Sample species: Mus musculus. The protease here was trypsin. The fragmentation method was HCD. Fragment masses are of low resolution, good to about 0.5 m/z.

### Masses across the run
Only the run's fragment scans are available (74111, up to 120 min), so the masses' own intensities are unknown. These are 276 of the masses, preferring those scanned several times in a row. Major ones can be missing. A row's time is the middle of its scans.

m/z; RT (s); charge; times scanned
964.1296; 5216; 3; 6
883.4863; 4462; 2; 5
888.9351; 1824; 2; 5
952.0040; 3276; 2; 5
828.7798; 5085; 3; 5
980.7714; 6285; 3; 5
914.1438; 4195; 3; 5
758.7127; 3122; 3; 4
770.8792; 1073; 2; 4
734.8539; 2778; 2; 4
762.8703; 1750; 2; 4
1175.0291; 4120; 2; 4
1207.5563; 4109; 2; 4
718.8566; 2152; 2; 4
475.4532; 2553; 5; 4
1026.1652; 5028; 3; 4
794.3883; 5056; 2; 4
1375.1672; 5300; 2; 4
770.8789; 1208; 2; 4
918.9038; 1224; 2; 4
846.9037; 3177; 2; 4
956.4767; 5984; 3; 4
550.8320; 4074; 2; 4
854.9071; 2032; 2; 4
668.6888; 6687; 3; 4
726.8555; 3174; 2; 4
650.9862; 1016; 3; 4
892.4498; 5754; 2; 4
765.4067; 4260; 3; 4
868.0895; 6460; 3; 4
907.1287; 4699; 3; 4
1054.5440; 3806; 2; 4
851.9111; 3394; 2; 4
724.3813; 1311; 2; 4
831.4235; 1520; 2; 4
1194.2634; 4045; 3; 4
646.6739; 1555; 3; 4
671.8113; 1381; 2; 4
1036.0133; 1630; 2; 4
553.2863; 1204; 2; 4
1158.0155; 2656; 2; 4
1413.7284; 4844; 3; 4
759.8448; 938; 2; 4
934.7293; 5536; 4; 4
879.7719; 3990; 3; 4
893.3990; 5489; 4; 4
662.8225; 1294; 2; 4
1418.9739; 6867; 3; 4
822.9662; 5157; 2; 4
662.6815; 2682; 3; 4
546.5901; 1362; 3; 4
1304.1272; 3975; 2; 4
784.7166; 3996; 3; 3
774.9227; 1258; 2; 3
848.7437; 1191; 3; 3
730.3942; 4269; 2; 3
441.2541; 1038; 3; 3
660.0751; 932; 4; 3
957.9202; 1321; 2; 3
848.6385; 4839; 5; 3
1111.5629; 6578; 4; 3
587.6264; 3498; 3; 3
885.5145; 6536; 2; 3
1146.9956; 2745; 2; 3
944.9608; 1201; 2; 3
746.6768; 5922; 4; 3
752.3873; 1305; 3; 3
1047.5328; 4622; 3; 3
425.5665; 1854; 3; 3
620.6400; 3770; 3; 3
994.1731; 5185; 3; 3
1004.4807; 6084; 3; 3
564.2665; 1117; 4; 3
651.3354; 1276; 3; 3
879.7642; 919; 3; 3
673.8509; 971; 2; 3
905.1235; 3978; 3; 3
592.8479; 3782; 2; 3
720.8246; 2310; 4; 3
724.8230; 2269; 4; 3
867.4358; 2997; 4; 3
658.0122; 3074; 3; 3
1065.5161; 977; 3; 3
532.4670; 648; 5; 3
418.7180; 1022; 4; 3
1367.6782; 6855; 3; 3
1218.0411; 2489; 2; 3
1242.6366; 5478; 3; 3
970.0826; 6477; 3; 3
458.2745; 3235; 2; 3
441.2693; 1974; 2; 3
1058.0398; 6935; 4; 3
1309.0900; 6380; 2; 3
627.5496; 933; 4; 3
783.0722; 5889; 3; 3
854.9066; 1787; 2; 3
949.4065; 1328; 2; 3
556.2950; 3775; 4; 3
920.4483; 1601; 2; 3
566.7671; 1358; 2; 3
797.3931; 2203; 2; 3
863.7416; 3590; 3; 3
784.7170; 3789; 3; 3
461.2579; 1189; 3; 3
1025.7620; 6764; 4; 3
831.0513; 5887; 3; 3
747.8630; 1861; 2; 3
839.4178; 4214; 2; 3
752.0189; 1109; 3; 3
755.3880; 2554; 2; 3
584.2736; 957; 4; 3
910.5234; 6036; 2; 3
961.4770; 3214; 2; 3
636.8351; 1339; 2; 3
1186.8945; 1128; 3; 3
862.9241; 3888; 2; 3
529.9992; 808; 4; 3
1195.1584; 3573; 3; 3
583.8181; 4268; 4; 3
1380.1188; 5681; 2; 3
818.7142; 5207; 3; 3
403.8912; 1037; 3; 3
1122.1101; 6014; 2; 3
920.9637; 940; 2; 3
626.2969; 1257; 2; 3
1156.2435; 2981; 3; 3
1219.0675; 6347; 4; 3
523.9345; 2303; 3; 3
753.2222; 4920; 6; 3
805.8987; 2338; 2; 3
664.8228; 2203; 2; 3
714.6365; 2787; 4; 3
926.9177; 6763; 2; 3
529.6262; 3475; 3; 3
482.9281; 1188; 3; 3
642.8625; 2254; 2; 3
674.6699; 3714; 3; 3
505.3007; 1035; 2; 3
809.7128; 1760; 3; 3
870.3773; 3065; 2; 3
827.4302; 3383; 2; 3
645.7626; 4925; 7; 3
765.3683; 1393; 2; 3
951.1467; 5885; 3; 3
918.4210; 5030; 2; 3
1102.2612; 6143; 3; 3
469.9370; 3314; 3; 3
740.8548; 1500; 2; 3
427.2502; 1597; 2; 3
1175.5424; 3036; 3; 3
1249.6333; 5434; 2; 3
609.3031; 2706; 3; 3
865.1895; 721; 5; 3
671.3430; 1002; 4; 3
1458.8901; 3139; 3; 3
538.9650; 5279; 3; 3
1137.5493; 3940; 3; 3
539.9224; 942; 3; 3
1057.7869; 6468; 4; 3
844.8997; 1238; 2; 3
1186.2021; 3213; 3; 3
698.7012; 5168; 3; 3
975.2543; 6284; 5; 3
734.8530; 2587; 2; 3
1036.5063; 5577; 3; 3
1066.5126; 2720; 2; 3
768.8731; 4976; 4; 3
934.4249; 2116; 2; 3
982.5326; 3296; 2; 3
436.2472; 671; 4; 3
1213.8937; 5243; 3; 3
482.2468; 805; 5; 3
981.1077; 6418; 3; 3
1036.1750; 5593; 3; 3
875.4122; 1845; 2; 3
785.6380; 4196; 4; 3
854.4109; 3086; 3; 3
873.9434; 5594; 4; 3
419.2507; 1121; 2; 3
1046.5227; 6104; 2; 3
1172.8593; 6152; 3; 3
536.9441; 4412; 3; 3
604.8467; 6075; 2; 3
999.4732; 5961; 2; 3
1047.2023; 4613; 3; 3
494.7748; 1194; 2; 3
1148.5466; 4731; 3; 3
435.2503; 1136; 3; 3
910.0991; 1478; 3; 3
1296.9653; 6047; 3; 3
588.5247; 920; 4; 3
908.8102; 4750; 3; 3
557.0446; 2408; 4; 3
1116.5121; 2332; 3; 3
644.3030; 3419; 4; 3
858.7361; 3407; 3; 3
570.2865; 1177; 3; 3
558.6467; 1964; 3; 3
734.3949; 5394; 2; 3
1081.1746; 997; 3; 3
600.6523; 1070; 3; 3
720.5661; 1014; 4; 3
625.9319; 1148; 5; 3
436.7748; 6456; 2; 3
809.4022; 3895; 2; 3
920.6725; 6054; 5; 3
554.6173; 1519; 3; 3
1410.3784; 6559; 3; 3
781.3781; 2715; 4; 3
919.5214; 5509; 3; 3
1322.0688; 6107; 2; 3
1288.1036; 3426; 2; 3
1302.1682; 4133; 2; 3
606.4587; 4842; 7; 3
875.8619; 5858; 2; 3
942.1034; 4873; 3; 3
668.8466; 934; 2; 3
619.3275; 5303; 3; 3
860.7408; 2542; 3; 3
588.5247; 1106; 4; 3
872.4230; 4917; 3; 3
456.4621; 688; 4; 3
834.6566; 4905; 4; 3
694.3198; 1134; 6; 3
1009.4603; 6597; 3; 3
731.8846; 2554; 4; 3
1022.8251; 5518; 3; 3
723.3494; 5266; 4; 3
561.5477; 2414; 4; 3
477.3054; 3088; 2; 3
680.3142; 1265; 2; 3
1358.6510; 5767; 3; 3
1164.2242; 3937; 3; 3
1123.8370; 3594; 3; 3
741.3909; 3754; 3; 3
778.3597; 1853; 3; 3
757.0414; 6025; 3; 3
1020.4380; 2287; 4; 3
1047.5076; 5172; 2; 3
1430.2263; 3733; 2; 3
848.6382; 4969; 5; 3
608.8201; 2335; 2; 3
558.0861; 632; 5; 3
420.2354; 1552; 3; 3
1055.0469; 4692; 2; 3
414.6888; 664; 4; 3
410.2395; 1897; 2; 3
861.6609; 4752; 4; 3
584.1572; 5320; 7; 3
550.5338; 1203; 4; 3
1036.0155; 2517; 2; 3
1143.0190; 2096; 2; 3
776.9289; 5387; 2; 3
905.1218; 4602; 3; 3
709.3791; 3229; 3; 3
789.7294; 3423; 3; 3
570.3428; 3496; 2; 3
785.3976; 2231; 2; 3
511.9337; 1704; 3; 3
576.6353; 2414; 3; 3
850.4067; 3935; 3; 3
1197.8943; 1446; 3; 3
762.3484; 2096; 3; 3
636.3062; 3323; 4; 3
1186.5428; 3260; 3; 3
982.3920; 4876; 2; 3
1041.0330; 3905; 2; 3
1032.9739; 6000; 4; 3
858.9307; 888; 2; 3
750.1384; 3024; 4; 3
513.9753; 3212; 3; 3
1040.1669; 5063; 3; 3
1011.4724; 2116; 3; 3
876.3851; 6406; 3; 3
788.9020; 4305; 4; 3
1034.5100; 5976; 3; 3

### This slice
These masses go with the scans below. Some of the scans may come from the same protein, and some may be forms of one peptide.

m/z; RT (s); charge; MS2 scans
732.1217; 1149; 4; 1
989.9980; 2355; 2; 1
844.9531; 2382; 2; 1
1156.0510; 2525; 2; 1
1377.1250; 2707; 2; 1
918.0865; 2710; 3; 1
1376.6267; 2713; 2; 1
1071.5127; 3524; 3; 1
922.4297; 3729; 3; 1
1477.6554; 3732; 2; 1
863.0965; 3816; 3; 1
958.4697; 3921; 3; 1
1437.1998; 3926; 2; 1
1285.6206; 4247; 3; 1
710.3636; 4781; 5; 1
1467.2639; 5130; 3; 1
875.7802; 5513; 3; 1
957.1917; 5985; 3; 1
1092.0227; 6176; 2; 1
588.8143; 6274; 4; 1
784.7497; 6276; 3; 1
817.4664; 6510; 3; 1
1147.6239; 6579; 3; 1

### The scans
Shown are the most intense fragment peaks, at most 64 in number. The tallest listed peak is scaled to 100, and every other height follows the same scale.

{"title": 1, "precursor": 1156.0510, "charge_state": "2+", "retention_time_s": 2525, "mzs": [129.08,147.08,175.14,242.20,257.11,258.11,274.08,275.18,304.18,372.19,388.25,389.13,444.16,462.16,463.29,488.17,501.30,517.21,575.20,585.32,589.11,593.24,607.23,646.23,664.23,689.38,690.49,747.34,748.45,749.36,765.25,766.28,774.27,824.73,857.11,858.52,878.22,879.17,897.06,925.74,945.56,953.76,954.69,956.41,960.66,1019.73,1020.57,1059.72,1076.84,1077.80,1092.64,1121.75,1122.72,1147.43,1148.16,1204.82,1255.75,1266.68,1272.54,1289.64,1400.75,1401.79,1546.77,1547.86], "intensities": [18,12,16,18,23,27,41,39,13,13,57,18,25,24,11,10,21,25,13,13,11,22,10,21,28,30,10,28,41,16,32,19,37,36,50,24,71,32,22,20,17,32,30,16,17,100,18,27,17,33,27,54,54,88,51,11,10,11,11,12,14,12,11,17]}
Suggested sequence: SADMGMATPSSSVERDSTILQK [firm, 99%]
From: Probable helicase senataxin (Setx, A2AKX3)
Fragment annotation: 129.08 -> y1-18, 147.08 -> y1, 257.11 -> y2-18, 258.11 -> y2-17, 274.08 -> b3, 275.18 -> y2, 388.25 -> y3, 389.13 -> y3+i, 444.16 -> b5-18, 462.16 -> b5, 501.30 -> y4, 575.20 -> b6-18, 585.32 -> y5-17, 593.24 -> b6, 646.23 -> b7-18, 664.23 -> b7, 689.38 -> y6, 690.49 -> y6+i, 747.34 -> b8-18, 765.25 -> b8, 766.28 -> b8+i, 774.27 -> y14^2, 824.73 -> y15^2, 925.74 -> y17^2, 960.66 -> y8, 1019.73 -> y19^2, 1147.43 -> p-18^2, 1546.77 -> y14

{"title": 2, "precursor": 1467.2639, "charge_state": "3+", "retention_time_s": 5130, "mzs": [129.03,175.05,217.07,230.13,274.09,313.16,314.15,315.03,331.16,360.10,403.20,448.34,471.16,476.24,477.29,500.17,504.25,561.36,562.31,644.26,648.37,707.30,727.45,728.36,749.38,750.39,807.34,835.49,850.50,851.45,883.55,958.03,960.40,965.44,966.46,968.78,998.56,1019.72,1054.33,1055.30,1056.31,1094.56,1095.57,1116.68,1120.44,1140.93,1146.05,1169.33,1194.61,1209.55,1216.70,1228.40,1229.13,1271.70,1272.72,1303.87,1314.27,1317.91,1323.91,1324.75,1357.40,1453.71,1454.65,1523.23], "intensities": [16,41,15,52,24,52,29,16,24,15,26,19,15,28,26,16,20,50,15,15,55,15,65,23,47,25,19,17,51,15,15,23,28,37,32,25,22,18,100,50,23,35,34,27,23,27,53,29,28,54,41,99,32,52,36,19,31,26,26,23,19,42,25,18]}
Suggested sequence: TQTYPTDWSDDESNNPFSSTDANGDSNPFDEDTTSGTEVR [good, 90%]
From: Protein kinase C and casein kinase substrate in neurons protein 2 (Pacsin2, Q9WVE8)
Fragment annotation: 175.05 -> y1, 230.13 -> b2, 274.09 -> y2, 313.16 -> b3-18, 331.16 -> b3, 403.20 -> y3, 476.24 -> b4-18, 504.25 -> y4, 561.36 -> y5, 562.31 -> y5+i, 648.37 -> y6, 727.45 -> y13^2, 749.38 -> y7, 750.39 -> y7+i, 807.34 -> b7, 850.50 -> y8, 851.45 -> y8+i, 965.44 -> y9, 1094.56 -> y10, 1209.55 -> y11, 1323.91 -> y25^2, 1453.71 -> y13, 1454.65 -> y13+i

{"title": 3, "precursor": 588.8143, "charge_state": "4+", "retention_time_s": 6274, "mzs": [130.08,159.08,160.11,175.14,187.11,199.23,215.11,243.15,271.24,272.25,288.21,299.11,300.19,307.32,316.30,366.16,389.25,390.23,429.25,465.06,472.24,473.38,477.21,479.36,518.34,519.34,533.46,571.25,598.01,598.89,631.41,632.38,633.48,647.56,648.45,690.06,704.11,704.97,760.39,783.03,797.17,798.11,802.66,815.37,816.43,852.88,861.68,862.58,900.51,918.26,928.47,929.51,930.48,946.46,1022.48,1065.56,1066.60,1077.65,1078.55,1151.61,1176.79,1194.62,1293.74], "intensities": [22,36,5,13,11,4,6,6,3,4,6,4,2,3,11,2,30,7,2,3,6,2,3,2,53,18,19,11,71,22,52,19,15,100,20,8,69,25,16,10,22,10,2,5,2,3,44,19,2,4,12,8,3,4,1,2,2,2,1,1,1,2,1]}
Suggested sequence: ARDEVPFLHEVLWELETLR [firm, 99%]
From: Probable helicase senataxin (Setx, A2AKX3)
Fragment annotation: 159.08 -> imm. W, 175.14 -> y1, 271.24 -> y2-17, 288.21 -> y2, 316.30 -> y5^2, 389.25 -> y3, 390.23 -> y3+i, 472.24 -> b4, 473.38 -> b4+i, 518.34 -> y4, 519.34 -> y4+i, 533.46 -> b9^2, 571.25 -> b5, 598.01 -> b10^2, 631.41 -> y5, 632.38 -> y5+i, 647.56 -> b11^2, 704.11 -> b12^2, 760.39 -> y6, 797.17 -> b13^2, 815.37 -> b7, 816.43 -> b7+i, 861.68 -> b14^2, 900.51 -> a8, 918.26 -> b15^2, 928.47 -> b8, 946.46 -> y7, 1065.56 -> b9, 1194.62 -> b10, 1293.74 -> b11

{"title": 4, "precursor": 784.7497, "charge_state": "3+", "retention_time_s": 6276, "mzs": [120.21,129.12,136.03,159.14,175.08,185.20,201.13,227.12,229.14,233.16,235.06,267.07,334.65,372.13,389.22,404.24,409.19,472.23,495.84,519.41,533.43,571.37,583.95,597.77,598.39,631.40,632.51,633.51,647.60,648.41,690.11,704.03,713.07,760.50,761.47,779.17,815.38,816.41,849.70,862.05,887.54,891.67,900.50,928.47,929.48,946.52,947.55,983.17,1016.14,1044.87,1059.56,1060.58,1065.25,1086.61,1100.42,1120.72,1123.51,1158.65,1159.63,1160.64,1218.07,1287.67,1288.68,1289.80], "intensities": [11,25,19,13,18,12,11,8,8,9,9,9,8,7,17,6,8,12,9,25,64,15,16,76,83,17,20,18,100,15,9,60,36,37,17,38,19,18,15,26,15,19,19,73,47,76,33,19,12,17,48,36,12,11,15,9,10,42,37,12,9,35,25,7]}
Same neutral mass as scan 3, at another charge and at about the same time. The peaks in common include scan 3's b10^2, b11^2, b12^2, y1, y3, y5, y6 and y7.
Suggested sequence: ARDEVPFLHEVLWELETLR [firm, 99%]
From: Probable helicase senataxin (Setx, A2AKX3)
Fragment annotation: 120.21 -> imm. F, 159.14 -> imm. W, 175.08 -> y1, 334.65 -> b6^2, 372.13 -> y3-17, 389.22 -> y3, 472.23 -> b4, 533.43 -> b9^2, 571.37 -> b5, 597.77 -> b10^2, 631.40 -> y5, 647.60 -> b11^2, 704.03 -> b12^2, 713.07 -> y11^2, 760.50 -> y6, 761.47 -> y6+i, 815.38 -> b7, 891.67 -> y14^2, 900.50 -> a8, 928.47 -> b8, 929.48 -> b8+i, 946.52 -> y7, 947.55 -> y7+i, 1059.56 -> y8, 1060.58 -> y8+i, 1158.65 -> y9, 1159.63 -> y9+i, 1287.67 -> y10, 1288.68 -> y10+i

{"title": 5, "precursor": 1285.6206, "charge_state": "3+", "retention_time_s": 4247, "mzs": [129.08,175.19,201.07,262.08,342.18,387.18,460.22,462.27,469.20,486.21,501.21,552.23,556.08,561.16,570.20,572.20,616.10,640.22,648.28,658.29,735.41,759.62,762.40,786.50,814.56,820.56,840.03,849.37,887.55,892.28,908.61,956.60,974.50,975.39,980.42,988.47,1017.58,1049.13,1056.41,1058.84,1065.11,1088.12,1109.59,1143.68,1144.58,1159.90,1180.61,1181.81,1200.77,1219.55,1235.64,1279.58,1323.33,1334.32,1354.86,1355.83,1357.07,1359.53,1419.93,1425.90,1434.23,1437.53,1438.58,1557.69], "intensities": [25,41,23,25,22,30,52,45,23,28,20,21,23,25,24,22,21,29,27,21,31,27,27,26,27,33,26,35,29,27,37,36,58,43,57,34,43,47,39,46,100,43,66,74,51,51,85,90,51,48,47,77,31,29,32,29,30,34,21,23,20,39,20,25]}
Suggested sequence: no peptide assigned

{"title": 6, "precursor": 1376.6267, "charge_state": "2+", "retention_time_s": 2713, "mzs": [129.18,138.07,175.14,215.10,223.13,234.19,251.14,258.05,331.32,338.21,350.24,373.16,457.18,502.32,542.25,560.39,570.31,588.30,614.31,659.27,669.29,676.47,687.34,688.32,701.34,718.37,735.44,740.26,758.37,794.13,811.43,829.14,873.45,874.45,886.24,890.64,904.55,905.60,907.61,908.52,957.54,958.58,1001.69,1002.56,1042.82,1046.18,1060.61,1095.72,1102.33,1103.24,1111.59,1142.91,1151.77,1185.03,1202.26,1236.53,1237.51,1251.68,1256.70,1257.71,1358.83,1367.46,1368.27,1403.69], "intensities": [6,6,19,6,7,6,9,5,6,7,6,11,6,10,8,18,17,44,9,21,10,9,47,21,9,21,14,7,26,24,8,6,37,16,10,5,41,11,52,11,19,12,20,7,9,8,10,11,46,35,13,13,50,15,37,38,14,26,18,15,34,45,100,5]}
Suggested sequence: SYVTHVADSTNNNLGCGDSVSEEVVR [firm, 99%]
From: Probable helicase senataxin (Setx, A2AKX3)
Fragment annotation: 175.14 -> y1, 223.13 -> a2, 251.14 -> b2, 350.24 -> b3, 373.16 -> y3, 502.32 -> y4, 570.31 -> b5-18, 588.30 -> b5, 614.31 -> y5-17, 659.27 -> a6, 669.29 -> b6-18, 687.34 -> b6, 688.32 -> b6+i, 701.34 -> y6-17, 718.37 -> y6, 740.26 -> b7-18, 758.37 -> b7, 873.45 -> b8, 874.45 -> b8+i, 904.55 -> y8, 905.60 -> y8+i, 1151.77 -> y22^2, 1202.26 -> y23^2, 1236.53 -> y12, 1237.51 -> y12+i, 1251.68 -> y24^2, 1367.46 -> p-18^2, 1403.69 -> b13

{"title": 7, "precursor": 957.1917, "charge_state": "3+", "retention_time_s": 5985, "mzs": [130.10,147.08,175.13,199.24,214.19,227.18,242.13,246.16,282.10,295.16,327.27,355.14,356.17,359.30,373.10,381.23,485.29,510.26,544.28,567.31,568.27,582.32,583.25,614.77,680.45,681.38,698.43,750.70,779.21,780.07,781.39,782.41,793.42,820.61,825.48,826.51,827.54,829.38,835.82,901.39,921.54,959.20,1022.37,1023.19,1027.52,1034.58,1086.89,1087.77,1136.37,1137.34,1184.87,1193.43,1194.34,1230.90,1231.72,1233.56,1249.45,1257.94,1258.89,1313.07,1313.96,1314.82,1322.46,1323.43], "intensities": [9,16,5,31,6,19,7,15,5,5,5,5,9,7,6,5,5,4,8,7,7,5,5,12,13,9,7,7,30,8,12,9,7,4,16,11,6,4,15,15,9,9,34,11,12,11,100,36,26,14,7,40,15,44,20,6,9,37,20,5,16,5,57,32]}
Suggested sequence: LLEENVEQNMIGRLPVLQLTIQYR [firm, 99%]
From: Probable helicase senataxin (Setx, A2AKX3)
Fragment annotation: 175.13 -> y1, 199.24 -> a2, 227.18 -> b2, 356.17 -> b3, 485.29 -> b4, 582.32 -> b5-17, 680.45 -> y5, 698.43 -> b6, 750.70 -> y12^2, 779.21 -> y13^2, 793.42 -> y6, 820.61 -> b14^2, 835.82 -> y14^2, 901.39 -> y15^2, 921.54 -> y7, 1022.37 -> y17^2, 1034.58 -> y8, 1086.89 -> y18^2, 1136.37 -> y19^2, 1193.43 -> y20^2, 1230.90 -> y10, 1231.72 -> y10+i, 1257.94 -> y21^2, 1322.46 -> y22^2

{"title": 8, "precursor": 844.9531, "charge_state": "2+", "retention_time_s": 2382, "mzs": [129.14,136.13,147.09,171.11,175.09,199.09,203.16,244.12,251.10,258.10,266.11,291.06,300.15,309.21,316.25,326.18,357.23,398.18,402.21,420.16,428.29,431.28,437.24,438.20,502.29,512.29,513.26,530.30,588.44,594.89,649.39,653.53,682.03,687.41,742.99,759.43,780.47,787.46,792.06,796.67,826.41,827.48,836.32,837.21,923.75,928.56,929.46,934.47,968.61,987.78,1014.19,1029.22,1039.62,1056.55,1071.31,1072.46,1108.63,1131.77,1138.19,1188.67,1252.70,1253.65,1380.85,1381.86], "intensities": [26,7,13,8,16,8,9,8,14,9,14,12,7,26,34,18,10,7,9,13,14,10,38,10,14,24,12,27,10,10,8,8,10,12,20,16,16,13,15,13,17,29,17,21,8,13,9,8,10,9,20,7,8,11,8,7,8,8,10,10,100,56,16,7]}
Suggested sequence: GNHQPVQLQVVWQR [firm, 99%]
From: Exosome complex component 10 (Exosc10, P56960)
Fragment annotation: 175.09 -> y1, 291.06 -> b3-18, 309.21 -> b3, 420.16 -> b4-17, 437.24 -> b4, 438.20 -> b4+i, 588.44 -> y4, 687.41 -> y5, 759.43 -> y12^2, 928.56 -> y7, 929.46 -> y7+i, 1039.62 -> y8-17, 1056.55 -> y8, 1252.70 -> y10, 1253.65 -> y10+i, 1380.85 -> y11, 1381.86 -> y11+i

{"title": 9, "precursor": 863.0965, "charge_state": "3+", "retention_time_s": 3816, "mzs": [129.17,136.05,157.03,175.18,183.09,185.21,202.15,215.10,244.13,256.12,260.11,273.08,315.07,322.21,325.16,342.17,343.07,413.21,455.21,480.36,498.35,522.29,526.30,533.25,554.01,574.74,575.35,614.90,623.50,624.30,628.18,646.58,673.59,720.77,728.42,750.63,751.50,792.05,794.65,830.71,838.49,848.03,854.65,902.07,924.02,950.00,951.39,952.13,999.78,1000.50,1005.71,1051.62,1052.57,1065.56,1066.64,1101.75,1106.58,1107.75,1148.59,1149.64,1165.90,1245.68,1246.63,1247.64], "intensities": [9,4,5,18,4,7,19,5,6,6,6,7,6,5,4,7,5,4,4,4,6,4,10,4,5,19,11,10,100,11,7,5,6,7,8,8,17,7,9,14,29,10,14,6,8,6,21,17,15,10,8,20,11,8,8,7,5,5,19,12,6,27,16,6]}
Suggested sequence: SNASDDPLSLSPGTPPPLLNNSTHR [firm, 99%]
From: BRCA1-associated RING domain protein 1 (Bard1, O70445)
Fragment annotation: 175.18 -> y1, 202.15 -> b2, 256.12 -> b3-17, 273.08 -> b3, 342.17 -> b4-18, 413.21 -> y3, 526.30 -> y9^2, 623.50 -> y11^2, 728.42 -> y6, 794.65 -> y15^2, 951.39 -> y18^2, 999.78 -> y19^2, 1000.50 -> b10, 1051.62 -> y9, 1052.57 -> y9+i, 1148.59 -> y10, 1149.64 -> y10+i, 1245.68 -> y11, 1246.63 -> y11+i

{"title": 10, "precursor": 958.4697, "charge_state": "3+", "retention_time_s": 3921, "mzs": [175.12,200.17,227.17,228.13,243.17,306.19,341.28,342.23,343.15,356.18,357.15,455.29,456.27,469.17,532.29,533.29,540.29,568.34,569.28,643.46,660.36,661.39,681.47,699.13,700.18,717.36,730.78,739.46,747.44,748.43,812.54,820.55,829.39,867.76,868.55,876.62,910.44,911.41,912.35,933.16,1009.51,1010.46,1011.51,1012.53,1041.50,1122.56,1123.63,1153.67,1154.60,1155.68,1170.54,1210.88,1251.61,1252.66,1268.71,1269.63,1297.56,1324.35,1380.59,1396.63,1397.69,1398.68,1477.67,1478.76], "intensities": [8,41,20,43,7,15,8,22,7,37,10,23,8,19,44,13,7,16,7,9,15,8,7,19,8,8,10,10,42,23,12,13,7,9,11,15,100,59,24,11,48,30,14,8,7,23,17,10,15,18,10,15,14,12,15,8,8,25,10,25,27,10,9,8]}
Suggested sequence: NLNIINTHAYNQPEELVYSQPEMR [firm, 99%]
From: Tyrosine-protein phosphatase non-receptor type 14 (Ptpn14, Q62130)
Fragment annotation: 175.12 -> y1, 200.17 -> a2, 228.13 -> b2, 306.19 -> y2, 342.23 -> b3, 455.29 -> b4, 456.27 -> b4+i, 532.29 -> y4, 533.29 -> y4+i, 540.29 -> a5, 568.34 -> b5, 569.28 -> b5+i, 660.36 -> y5, 661.39 -> y5+i, 699.13 -> b12^2, 739.46 -> y12^2, 747.44 -> y6 or b13^2, 876.62 -> b15^2, 910.44 -> y7, 911.41 -> y7+i, 933.16 -> b16^2 or y15-18^2, 1009.51 -> y8, 1010.46 -> y8+i, 1122.56 -> y9, 1123.63 -> y9+i, 1153.67 -> y19^2, 1154.60 -> b10, 1251.61 -> y10, 1252.66 -> y10+i, 1268.71 -> b11, 1269.63 -> b11+i, 1380.59 -> y11, 1396.63 -> b12, 1397.69 -> b12+i, 1477.67 -> y12, 1478.76 -> y12+i

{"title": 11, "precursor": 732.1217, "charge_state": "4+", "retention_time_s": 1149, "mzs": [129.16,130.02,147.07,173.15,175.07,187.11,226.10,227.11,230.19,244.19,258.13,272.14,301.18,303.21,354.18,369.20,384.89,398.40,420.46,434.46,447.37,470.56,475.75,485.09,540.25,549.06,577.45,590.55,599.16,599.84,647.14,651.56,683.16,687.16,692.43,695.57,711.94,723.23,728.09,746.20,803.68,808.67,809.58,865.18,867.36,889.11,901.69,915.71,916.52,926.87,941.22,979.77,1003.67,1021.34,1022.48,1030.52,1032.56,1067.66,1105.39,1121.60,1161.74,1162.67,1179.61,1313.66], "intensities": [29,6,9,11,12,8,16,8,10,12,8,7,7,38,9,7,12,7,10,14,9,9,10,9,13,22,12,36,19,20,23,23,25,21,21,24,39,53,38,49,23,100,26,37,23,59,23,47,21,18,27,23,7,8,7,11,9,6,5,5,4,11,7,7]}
Suggested sequence: KPKPDSDVTQTINTVAYHAKPESDQR [firm, 99%]
From: BRCA1-associated RING domain protein 1 (Bard1, O70445)
Fragment annotation: 175.07 -> y1, 226.10 -> b2, 303.21 -> y2, 354.18 -> b3, 384.89 -> b7^2, 434.46 -> b8^2, 475.75 -> b13^3 or b9-18^2, 485.09 -> b9^2, 549.06 -> b10^2, 599.16 -> b11^2, 651.56 -> y11^2, 687.16 -> y18^3, 808.67 -> y14^2, 865.18 -> y15^2, 867.36 -> b8, 915.71 -> y16^2, 979.77 -> y17^2, 1067.66 -> y9, 1179.61 -> b11-18

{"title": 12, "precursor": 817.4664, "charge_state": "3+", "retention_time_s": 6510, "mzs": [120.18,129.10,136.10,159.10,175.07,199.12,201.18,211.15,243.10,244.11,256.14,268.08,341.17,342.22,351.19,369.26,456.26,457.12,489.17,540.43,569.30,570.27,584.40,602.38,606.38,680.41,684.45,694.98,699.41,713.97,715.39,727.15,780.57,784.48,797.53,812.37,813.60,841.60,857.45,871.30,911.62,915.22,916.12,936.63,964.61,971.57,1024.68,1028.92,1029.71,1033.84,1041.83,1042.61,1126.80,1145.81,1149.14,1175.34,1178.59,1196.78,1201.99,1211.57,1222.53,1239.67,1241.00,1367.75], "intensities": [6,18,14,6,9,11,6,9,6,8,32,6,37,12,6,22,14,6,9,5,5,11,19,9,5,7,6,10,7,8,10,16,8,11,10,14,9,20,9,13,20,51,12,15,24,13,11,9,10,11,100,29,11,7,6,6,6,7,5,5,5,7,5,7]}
Suggested sequence: TPGIPLMFIIQNTIVLDKPSPR [firm, 99%]
From: rRNA-processing protein UTP23 homolog (Utp23, Q9CX11)
Fragment annotation: 120.18 -> imm. F, 175.07 -> y1, 199.12 -> b2, 256.14 -> b3, 341.17 -> y3-18 or a4, 351.19 -> b4-18, 369.26 -> b4, 456.26 -> y4, 457.12 -> y4+i, 584.40 -> y5, 606.38 -> b11^2, 684.45 -> y12^2, 694.98 -> y18^3, 699.41 -> y6, 713.97 -> b13^2, 797.53 -> y14^2, 812.37 -> y7, 857.45 -> b8, 871.30 -> y15^2, 911.62 -> y8, 936.63 -> y16^2, 1024.68 -> y9, 1041.83 -> y18^2, 1126.80 -> y20^2, 1175.34 -> y21^2, 1211.57 -> b11, 1239.67 -> y11, 1367.75 -> y12

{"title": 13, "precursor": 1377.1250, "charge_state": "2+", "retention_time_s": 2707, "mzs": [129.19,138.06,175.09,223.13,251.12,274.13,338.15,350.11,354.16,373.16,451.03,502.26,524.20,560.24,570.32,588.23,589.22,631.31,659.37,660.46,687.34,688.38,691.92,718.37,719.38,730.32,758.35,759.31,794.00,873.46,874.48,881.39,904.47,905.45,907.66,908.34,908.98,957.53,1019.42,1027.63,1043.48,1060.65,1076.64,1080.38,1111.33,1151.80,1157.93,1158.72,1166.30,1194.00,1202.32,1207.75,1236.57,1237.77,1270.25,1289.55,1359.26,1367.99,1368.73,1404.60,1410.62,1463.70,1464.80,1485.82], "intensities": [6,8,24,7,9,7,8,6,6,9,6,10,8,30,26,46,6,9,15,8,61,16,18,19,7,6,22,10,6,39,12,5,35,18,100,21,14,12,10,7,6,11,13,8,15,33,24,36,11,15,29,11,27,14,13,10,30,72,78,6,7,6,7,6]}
Suggested sequence: SYVTHVADSTNNN[Deamidated]LGCGDSVSEEVVR [tentative, 40%] or SYVTHVADSTNN[Deamidated]NLGCGDSVSEEVVR [speculative, 25%] or SYVTHVADSTNNNLGCGDSVSEEVVR via the M+1 peak [speculative, 15%] or SYVTHVADSTN[Deamidated]NNLGCGDSVSEEVVR [speculative, 15%]
From: Probable helicase senataxin (Setx, A2AKX3)
Fragment annotation for the leading candidate: 175.09 -> y1, 223.13 -> a2, 251.12 -> b2, 274.13 -> y2, 350.11 -> b3, 373.16 -> y3, 502.26 -> y4, 560.24 -> a5, 570.32 -> b5-18, 588.23 -> b5, 589.22 -> b5+i, 631.31 -> y5, 659.37 -> a6, 687.34 -> b6, 688.38 -> b6+i, 718.37 -> y6, 719.38 -> y6+i, 730.32 -> a7, 758.35 -> b7, 759.31 -> b7+i, 873.46 -> b8, 874.48 -> b8+i, 904.47 -> y8, 905.45 -> y8+i, 1019.42 -> y9, 1043.48 -> b10-18, 1076.64 -> y10, 1151.80 -> y22^2, 1236.57 -> y12, 1237.77 -> y12+i, 1289.55 -> b12, 1367.99 -> p-18^2, 1404.60 -> b13, 1464.80 -> y14

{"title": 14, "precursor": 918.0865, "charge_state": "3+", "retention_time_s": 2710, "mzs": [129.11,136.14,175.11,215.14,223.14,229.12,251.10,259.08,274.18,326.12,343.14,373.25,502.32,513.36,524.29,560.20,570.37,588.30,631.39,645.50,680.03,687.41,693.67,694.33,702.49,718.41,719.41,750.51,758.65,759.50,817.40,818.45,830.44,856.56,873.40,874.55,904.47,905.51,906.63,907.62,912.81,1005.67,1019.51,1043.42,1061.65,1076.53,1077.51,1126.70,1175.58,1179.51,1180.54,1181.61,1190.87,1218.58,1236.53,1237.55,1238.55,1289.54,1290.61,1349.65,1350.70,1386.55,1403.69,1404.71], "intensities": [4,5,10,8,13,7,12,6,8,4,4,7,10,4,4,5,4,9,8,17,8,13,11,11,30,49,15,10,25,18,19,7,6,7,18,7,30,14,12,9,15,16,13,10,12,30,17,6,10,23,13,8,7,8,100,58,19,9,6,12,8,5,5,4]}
The same neutral mass as scan 6, in a different charge state and at about the same time. Shared peaks include that scan's b8, b13, y1, y3, y4, y6, y8 and y12.
Suggested sequence: SYVTHVADSTNNNLGCGDSVSEEVVR [firm, 99%]
From: Probable helicase senataxin (Setx, A2AKX3)
Fragment annotation: 136.14 -> imm. Y, 175.11 -> y1, 223.14 -> a2, 251.10 -> b2, 274.18 -> y2, 373.25 -> y3, 502.32 -> y4, 570.37 -> b5-18, 588.30 -> b5, 631.39 -> y5, 645.50 -> b12^2, 687.41 -> b6, 702.49 -> b13^2, 718.41 -> y6, 719.41 -> y6+i, 817.40 -> y7, 818.45 -> y7+i, 873.40 -> b8, 874.55 -> b8+i, 904.47 -> y8, 905.51 -> y8+i, 1019.51 -> y9, 1043.42 -> b10-18, 1061.65 -> b21^2, 1076.53 -> y10, 1077.51 -> y10+i, 1175.58 -> b11, 1179.51 -> y11, 1180.54 -> y11+i, 1218.58 -> y12-18, 1236.53 -> y12, 1237.55 -> y12+i, 1289.54 -> b12 or b25^2, 1349.65 -> y13, 1350.70 -> y13+i, 1386.55 -> b13-17, 1403.69 -> b13, 1404.71 -> b13+i

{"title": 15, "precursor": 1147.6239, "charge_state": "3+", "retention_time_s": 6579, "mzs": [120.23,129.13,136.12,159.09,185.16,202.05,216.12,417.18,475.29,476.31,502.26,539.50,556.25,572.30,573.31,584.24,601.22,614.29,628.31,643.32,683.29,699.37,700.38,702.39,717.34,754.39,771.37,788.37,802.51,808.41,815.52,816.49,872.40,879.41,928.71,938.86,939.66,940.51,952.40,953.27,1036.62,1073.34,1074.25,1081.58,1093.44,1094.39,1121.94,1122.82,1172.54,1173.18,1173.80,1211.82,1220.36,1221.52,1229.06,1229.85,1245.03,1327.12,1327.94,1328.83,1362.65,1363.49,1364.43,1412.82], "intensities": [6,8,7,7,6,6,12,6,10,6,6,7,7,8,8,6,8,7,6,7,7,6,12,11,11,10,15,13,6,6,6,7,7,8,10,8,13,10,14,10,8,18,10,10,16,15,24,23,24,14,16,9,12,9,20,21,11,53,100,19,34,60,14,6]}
Suggested sequence: SQSNSNVAPVITGPGQPLN[Deamidated]HSELAILLNLLQSK [tentative, 45%] or SQSNSNVAPVITGPGQPLNHSELAILLNLLQSK via the M+1 peak [speculative, 20%] or SQSNSNVAPVITGPGQ[Deamidated]PLNHSELAILLNLLQSK [speculative, 15%]
From: Cyclin-dependent kinase 13 (Cdk13, Q69ZA1), if the peptide is right
Fragment annotation for the leading candidate: 129.13 -> y1-18, 216.12 -> b2, 417.18 -> b4, 475.29 -> y4, 601.22 -> b6-17, 699.37 -> b7-18, 700.38 -> b7-17, 702.39 -> y6, 717.34 -> b7, 771.37 -> b8-17, 788.37 -> b8, 815.52 -> y7, 928.71 -> y8, 952.40 -> y17^2, 1093.44 -> y20^2, 1121.94 -> y21^2, 1172.54 -> y22^2, 1220.36 -> y23-18^2, 1229.06 -> y23^2, 1327.12 -> y25^2, 1362.65 -> y26^2

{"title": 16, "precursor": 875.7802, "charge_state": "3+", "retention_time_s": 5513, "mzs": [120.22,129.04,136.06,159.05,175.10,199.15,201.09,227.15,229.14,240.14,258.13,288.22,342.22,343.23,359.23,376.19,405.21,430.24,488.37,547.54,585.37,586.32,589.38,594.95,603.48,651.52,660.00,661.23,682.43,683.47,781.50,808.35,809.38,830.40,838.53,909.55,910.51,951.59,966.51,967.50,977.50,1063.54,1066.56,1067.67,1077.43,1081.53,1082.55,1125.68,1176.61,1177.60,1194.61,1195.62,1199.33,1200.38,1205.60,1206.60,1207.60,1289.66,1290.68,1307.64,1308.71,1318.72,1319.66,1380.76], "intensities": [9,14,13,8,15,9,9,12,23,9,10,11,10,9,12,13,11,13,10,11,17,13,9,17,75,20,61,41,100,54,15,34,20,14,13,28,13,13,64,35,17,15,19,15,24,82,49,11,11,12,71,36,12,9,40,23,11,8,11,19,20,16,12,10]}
Suggested sequence: NNFGVREPYQILLDGTFCQAALR [firm, 99%]
From: rRNA-processing protein UTP23 homolog (Utp23, Q9CX11)
Fragment annotation: 120.22 -> imm. F, 136.06 -> imm. Y, 175.10 -> y1, 201.09 -> a2, 229.14 -> b2, 288.22 -> y2, 342.22 -> y3-17, 359.23 -> y3, 376.19 -> b3, 405.21 -> a4 or y7^2, 430.24 -> y4, 603.48 -> b10^2, 660.00 -> b11^2, 808.35 -> y7, 809.38 -> y7+i, 830.40 -> b14^2, 909.55 -> y8 or b16^2, 966.51 -> y9, 967.50 -> y9+i, 1063.54 -> y10-18, 1077.43 -> b9, 1081.53 -> y10, 1082.55 -> y10+i, 1176.61 -> y11-18, 1177.60 -> a10 or y11-17, 1194.61 -> y11, 1195.62 -> y11+i, 1199.33 -> y21^2, 1205.60 -> b10, 1206.60 -> b10+i, 1289.66 -> y12-18, 1290.68 -> y12-17 or a11, 1307.64 -> y12, 1308.71 -> y12+i, 1318.72 -> b11, 1319.66 -> b11+i

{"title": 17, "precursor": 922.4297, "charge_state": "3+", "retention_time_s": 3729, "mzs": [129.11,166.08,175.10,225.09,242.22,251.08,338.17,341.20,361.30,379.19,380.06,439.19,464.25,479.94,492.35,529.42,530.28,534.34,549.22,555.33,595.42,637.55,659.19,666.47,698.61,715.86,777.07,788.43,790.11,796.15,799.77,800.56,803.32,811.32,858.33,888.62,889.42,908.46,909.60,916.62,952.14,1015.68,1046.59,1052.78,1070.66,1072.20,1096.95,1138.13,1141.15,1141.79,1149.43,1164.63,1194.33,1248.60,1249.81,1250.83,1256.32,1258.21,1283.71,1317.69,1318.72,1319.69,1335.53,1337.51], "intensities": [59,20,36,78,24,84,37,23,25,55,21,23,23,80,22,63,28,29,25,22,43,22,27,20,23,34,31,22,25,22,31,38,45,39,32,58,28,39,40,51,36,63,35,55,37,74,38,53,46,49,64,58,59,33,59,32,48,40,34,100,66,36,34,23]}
Suggested sequence: IHQIGPGMVQQIQSVCMECQGHGER [firm, 99%]
From: DnaJ homolog subfamily A member 1 (Dnaja1, P63037)
Fragment annotation: 175.10 -> y1, 251.08 -> b2, 361.30 -> y3, 379.19 -> b3, 464.25 -> a4, 492.35 -> b4, 549.22 -> b5, 555.33 -> y5, 595.42 -> b11^2, 659.19 -> y12-18^2, 715.86 -> b13^2, 916.62 -> p-18^3, 1046.59 -> y9, 1149.43 -> y10, 1194.33 -> y22^2, 1248.60 -> y11, 1258.21 -> y23^2, 1335.53 -> y12

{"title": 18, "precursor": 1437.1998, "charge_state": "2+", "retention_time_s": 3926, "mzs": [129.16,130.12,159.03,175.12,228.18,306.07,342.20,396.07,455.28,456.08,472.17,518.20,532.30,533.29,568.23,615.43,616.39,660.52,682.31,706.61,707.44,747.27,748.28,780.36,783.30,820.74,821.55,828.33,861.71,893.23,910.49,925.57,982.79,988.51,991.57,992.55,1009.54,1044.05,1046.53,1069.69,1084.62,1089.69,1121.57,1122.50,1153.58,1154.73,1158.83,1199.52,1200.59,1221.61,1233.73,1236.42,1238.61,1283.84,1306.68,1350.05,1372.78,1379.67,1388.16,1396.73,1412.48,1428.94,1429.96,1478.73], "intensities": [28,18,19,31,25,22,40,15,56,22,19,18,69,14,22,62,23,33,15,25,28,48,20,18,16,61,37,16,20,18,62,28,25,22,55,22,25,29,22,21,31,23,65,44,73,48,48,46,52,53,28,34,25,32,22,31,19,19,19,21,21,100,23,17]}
The same neutral mass as scan 10, in a different charge state and at about the same time. The peaks in common include that scan's b12, y1, y2, y4, y5, y7, y8 and y19^2.
Suggested sequence: NLNIINTHAYNQPEELVYSQPEMR [firm, 99%]
From: Tyrosine-protein phosphatase non-receptor type 14 (Ptpn14, Q62130)
Fragment annotation: 175.12 -> y1, 228.18 -> b2, 306.07 -> y2, 342.20 -> b3, 455.28 -> b4, 532.30 -> y4, 533.29 -> y4+i, 568.23 -> b5, 660.52 -> y5, 682.31 -> b6, 747.27 -> y6, 748.28 -> y6+i, 910.49 -> y7, 991.57 -> b9, 992.55 -> b9+i, 1009.54 -> y8, 1153.58 -> y19^2, 1379.67 -> b12-17, 1396.73 -> b12

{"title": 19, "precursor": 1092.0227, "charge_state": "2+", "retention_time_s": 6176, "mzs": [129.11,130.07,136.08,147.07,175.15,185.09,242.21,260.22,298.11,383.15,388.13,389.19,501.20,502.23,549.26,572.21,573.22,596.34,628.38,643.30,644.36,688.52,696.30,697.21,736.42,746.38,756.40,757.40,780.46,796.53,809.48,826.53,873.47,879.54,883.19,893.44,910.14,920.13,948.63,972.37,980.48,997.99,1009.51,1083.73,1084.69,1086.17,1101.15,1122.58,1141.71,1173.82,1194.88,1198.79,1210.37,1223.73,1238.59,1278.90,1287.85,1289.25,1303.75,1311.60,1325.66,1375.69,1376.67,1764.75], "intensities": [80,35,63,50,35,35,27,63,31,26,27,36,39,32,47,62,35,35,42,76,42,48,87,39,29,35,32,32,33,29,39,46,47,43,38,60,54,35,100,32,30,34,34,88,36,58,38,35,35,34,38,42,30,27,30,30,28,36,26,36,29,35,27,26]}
Suggested sequence: unidentified

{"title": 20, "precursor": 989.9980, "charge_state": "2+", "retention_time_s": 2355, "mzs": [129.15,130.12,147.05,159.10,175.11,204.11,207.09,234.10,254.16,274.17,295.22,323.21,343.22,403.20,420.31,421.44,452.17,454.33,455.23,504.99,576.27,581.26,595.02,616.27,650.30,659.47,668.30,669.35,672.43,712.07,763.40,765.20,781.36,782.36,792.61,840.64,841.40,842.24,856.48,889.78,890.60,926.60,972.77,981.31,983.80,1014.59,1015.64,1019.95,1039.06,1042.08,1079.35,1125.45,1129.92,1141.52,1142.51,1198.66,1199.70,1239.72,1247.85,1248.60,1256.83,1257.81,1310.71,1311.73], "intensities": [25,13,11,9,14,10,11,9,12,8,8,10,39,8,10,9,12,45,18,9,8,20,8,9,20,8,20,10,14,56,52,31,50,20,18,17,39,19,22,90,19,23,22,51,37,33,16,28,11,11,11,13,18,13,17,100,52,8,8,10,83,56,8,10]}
Suggested sequence: AGGHEESIPSPPGYSAVPVK [firm, 99%]
From: Ribosomal RNA-processing protein 7 homolog A (Rrp7a, Q9D1C9)
Fragment annotation: 129.15 -> b2 or y1-18, 147.05 -> y1, 295.22 -> a4, 323.21 -> b4, 343.22 -> y3, 452.17 -> b5, 581.26 -> b6, 650.30 -> b7-18, 668.30 -> b7, 669.35 -> b7+i, 763.40 -> y7 or b8-18, 781.36 -> b8, 782.36 -> b8+i, 981.31 -> p-18^2, 1014.59 -> y10, 1015.64 -> y10+i, 1141.52 -> b12-18, 1198.66 -> y12, 1199.70 -> y12+i, 1311.73 -> y13

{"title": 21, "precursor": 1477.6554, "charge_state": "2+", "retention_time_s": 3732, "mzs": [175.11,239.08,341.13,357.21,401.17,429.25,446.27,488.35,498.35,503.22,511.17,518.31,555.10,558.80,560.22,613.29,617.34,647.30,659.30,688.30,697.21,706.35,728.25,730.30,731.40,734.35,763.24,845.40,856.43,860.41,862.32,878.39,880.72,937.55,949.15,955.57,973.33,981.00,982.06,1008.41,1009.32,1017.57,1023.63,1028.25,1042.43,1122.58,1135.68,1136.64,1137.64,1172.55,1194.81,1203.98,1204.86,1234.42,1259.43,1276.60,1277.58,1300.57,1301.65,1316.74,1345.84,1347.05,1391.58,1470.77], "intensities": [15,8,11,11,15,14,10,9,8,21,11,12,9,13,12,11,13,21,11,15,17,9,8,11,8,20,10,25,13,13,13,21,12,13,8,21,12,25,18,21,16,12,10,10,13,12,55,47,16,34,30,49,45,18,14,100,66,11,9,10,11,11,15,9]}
Suggested sequence: VSVDSELDQPSTSMSDPGPFGSSGSGPSSR [firm, 99%]
From: Rab11 family-interacting protein 5 (Rab11fip5, Q6ZQ33)
Fragment annotation: 175.11 -> y1, 401.17 -> b4, 429.25 -> y4-17, 446.27 -> y4, 488.35 -> b5, 503.22 -> y5, 617.34 -> b6, 647.30 -> y7, 730.30 -> b7, 734.35 -> y8, 845.40 -> b8, 860.41 -> y10-18, 878.39 -> y10, 973.33 -> b9, 1008.41 -> y11-17, 1009.32 -> y11-17+i, 1042.43 -> a10, 1122.58 -> y12, 1276.60 -> y14, 1277.58 -> y14+i, 1391.58 -> y15

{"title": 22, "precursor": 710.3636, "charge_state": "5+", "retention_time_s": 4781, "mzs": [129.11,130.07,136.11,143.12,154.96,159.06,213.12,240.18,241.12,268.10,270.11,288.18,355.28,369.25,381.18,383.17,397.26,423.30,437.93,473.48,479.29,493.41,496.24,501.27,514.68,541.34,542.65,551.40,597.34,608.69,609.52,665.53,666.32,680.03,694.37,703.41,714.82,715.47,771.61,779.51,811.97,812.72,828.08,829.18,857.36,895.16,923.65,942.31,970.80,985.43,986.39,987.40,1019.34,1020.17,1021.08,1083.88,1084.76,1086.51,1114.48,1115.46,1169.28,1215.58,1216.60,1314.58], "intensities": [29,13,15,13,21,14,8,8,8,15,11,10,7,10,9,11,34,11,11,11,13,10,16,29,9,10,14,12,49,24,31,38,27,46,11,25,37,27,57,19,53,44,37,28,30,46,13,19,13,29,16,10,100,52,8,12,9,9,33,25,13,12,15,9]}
Suggested sequence: ITFHGEGDQEPGLEPGDIIIVLDQKDHAVFTR via the M+1 peak [good, 90%]
From: DnaJ homolog subfamily A member 1 (Dnaja1, P63037)
Fragment annotation: 423.30 -> y3, 493.41 -> b9^2, 551.40 -> y9^2, 665.53 -> y11^2, 680.03 -> y18^3, 714.82 -> y12^2, 771.61 -> y13^2, 779.51 -> y21^3, 811.97 -> y22^3, 828.08 -> y14^2, 857.36 -> b8, 942.31 -> y16^2, 970.80 -> y17^2, 985.43 -> b9, 986.39 -> b9+i, 1019.34 -> y18^2, 1083.88 -> y19^2, 1086.51 -> a10, 1114.48 -> b10, 1115.46 -> b10+i, 1216.60 -> y10

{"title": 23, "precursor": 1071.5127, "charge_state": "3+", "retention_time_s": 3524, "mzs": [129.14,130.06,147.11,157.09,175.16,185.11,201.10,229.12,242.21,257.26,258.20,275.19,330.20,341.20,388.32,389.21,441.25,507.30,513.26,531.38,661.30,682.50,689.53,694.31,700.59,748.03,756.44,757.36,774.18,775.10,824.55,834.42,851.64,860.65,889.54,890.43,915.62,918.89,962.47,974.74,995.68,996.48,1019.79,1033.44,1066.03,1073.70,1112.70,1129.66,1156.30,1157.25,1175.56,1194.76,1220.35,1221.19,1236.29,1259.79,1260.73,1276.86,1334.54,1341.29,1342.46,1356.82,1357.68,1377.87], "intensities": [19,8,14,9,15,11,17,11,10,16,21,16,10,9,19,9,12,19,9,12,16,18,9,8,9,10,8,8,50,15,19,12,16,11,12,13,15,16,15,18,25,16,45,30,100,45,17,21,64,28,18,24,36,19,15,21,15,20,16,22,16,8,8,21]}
Against scan 1, this peptide measures about 901.43 Da heavier. Shared peaks include that scan's y1, y2, y3, y6, y15^2 and y19^2. Moved by the same mass: scan 1's b3 to 1175.56 (b11 here).
Suggested sequence: DLTESDLKSADMGMATPSSSVERDSTILQK [firm, 99%]
From: Probable helicase senataxin (Setx, A2AKX3)
Fragment annotation: 129.14 -> y1-18, 147.11 -> y1, 201.10 -> a2, 229.12 -> b2, 257.26 -> y2-18, 258.20 -> y2-17, 275.19 -> y2, 330.20 -> b3, 388.32 -> y3, 441.25 -> b4-18, 661.30 -> b6, 682.50 -> b13^2, 689.53 -> y6, 748.03 -> b14^2, 756.44 -> b7-18, 774.18 -> b7 or y14^2, 824.55 -> y15^2, 995.68 -> y28^3, 1019.79 -> y19^2, 1033.44 -> y29^3, 1112.70 -> y21^2, 1156.30 -> y22^2, 1175.56 -> b11, 1220.35 -> y23^2, 1276.86 -> y24^2, 1334.54 -> y25^2, 1356.82 -> b26^2, 1377.87 -> y26^2

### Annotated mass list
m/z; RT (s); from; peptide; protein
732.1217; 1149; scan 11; KPKPDSDVTQTINTVAYHAKPESDQR; Bard1
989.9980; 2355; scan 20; AGGHEESIPSPPGYSAVPVK; Rrp7a
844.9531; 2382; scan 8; GNHQPVQLQVVWQR; Exosc10
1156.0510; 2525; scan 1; SADMGMATPSSSVERDSTILQK; Setx
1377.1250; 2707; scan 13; SYVTHVADSTNNN[Deamidated]LGCGDSVSEEVVR (modification uncertain); Setx
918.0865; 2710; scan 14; SYVTHVADSTNNNLGCGDSVSEEVVR; Setx
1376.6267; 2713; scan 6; SYVTHVADSTNNNLGCGDSVSEEVVR; Setx
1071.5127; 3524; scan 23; DLTESDLKSADMGMATPSSSVERDSTILQK; Setx
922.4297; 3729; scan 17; IHQIGPGMVQQIQSVCMECQGHGER; Dnaja1
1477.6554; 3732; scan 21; VSVDSELDQPSTSMSDPGPFGSSGSGPSSR; Rab11fip5
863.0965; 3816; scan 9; SNASDDPLSLSPGTPPPLLNNSTHR; Bard1
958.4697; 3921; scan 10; NLNIINTHAYNQPEELVYSQPEMR; Ptpn14
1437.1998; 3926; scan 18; NLNIINTHAYNQPEELVYSQPEMR; Ptpn14
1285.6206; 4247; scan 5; unassigned; -
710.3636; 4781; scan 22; ITFHGEGDQEPGLEPGDIIIVLDQKDHAVFTR via the M+1 peak; Dnaja1
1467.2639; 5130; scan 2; TQTYPTDWSDDESNNPFSSTDANGDSNPFDEDTTSGTEVR; Pacsin2
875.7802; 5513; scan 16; NNFGVREPYQILLDGTFCQAALR; Utp23
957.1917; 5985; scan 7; LLEENVEQNMIGRLPVLQLTIQYR; Setx
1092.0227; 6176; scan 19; unassigned; -
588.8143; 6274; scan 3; ARDEVPFLHEVLWELETLR; Setx
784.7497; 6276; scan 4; ARDEVPFLHEVLWELETLR; Setx
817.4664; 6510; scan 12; TPGIPLMFIIQNTIVLDKPSPR; Utp23
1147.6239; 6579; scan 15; SQSNSNVAPVITGPGQPLN[Deamidated]HSELAILLNLLQSK (only a guess); Cdk13, if the peptide is right

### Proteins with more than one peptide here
- Scans 1, 3, 4, 6, 7, 13, 14 and 23: 5 peptides of Probable helicase senataxin (Setx, A2AKX3). These scans cover residues 50-68, 1097-1122, 1181-1210 and 2212-2235 of its 2646 residues.
- Scans 9 and 11: 2 peptides of BRCA1-associated RING domain protein 1 (Bard1, O70445). These scans cover residues 368-392 and 694-719 of its 765 residues.
- Scans 12 and 16: 2 peptides of rRNA-processing protein UTP23 homolog (Utp23, Q9CX11). These scans cover residues 18-40 and 132-153 of its 249 residues.
- Scans 17 and 22: 2 peptides of DnaJ homolog subfamily A member 1 (Dnaja1, P63037). These scans cover residues 162-186 and 222-253 of its 397 residues.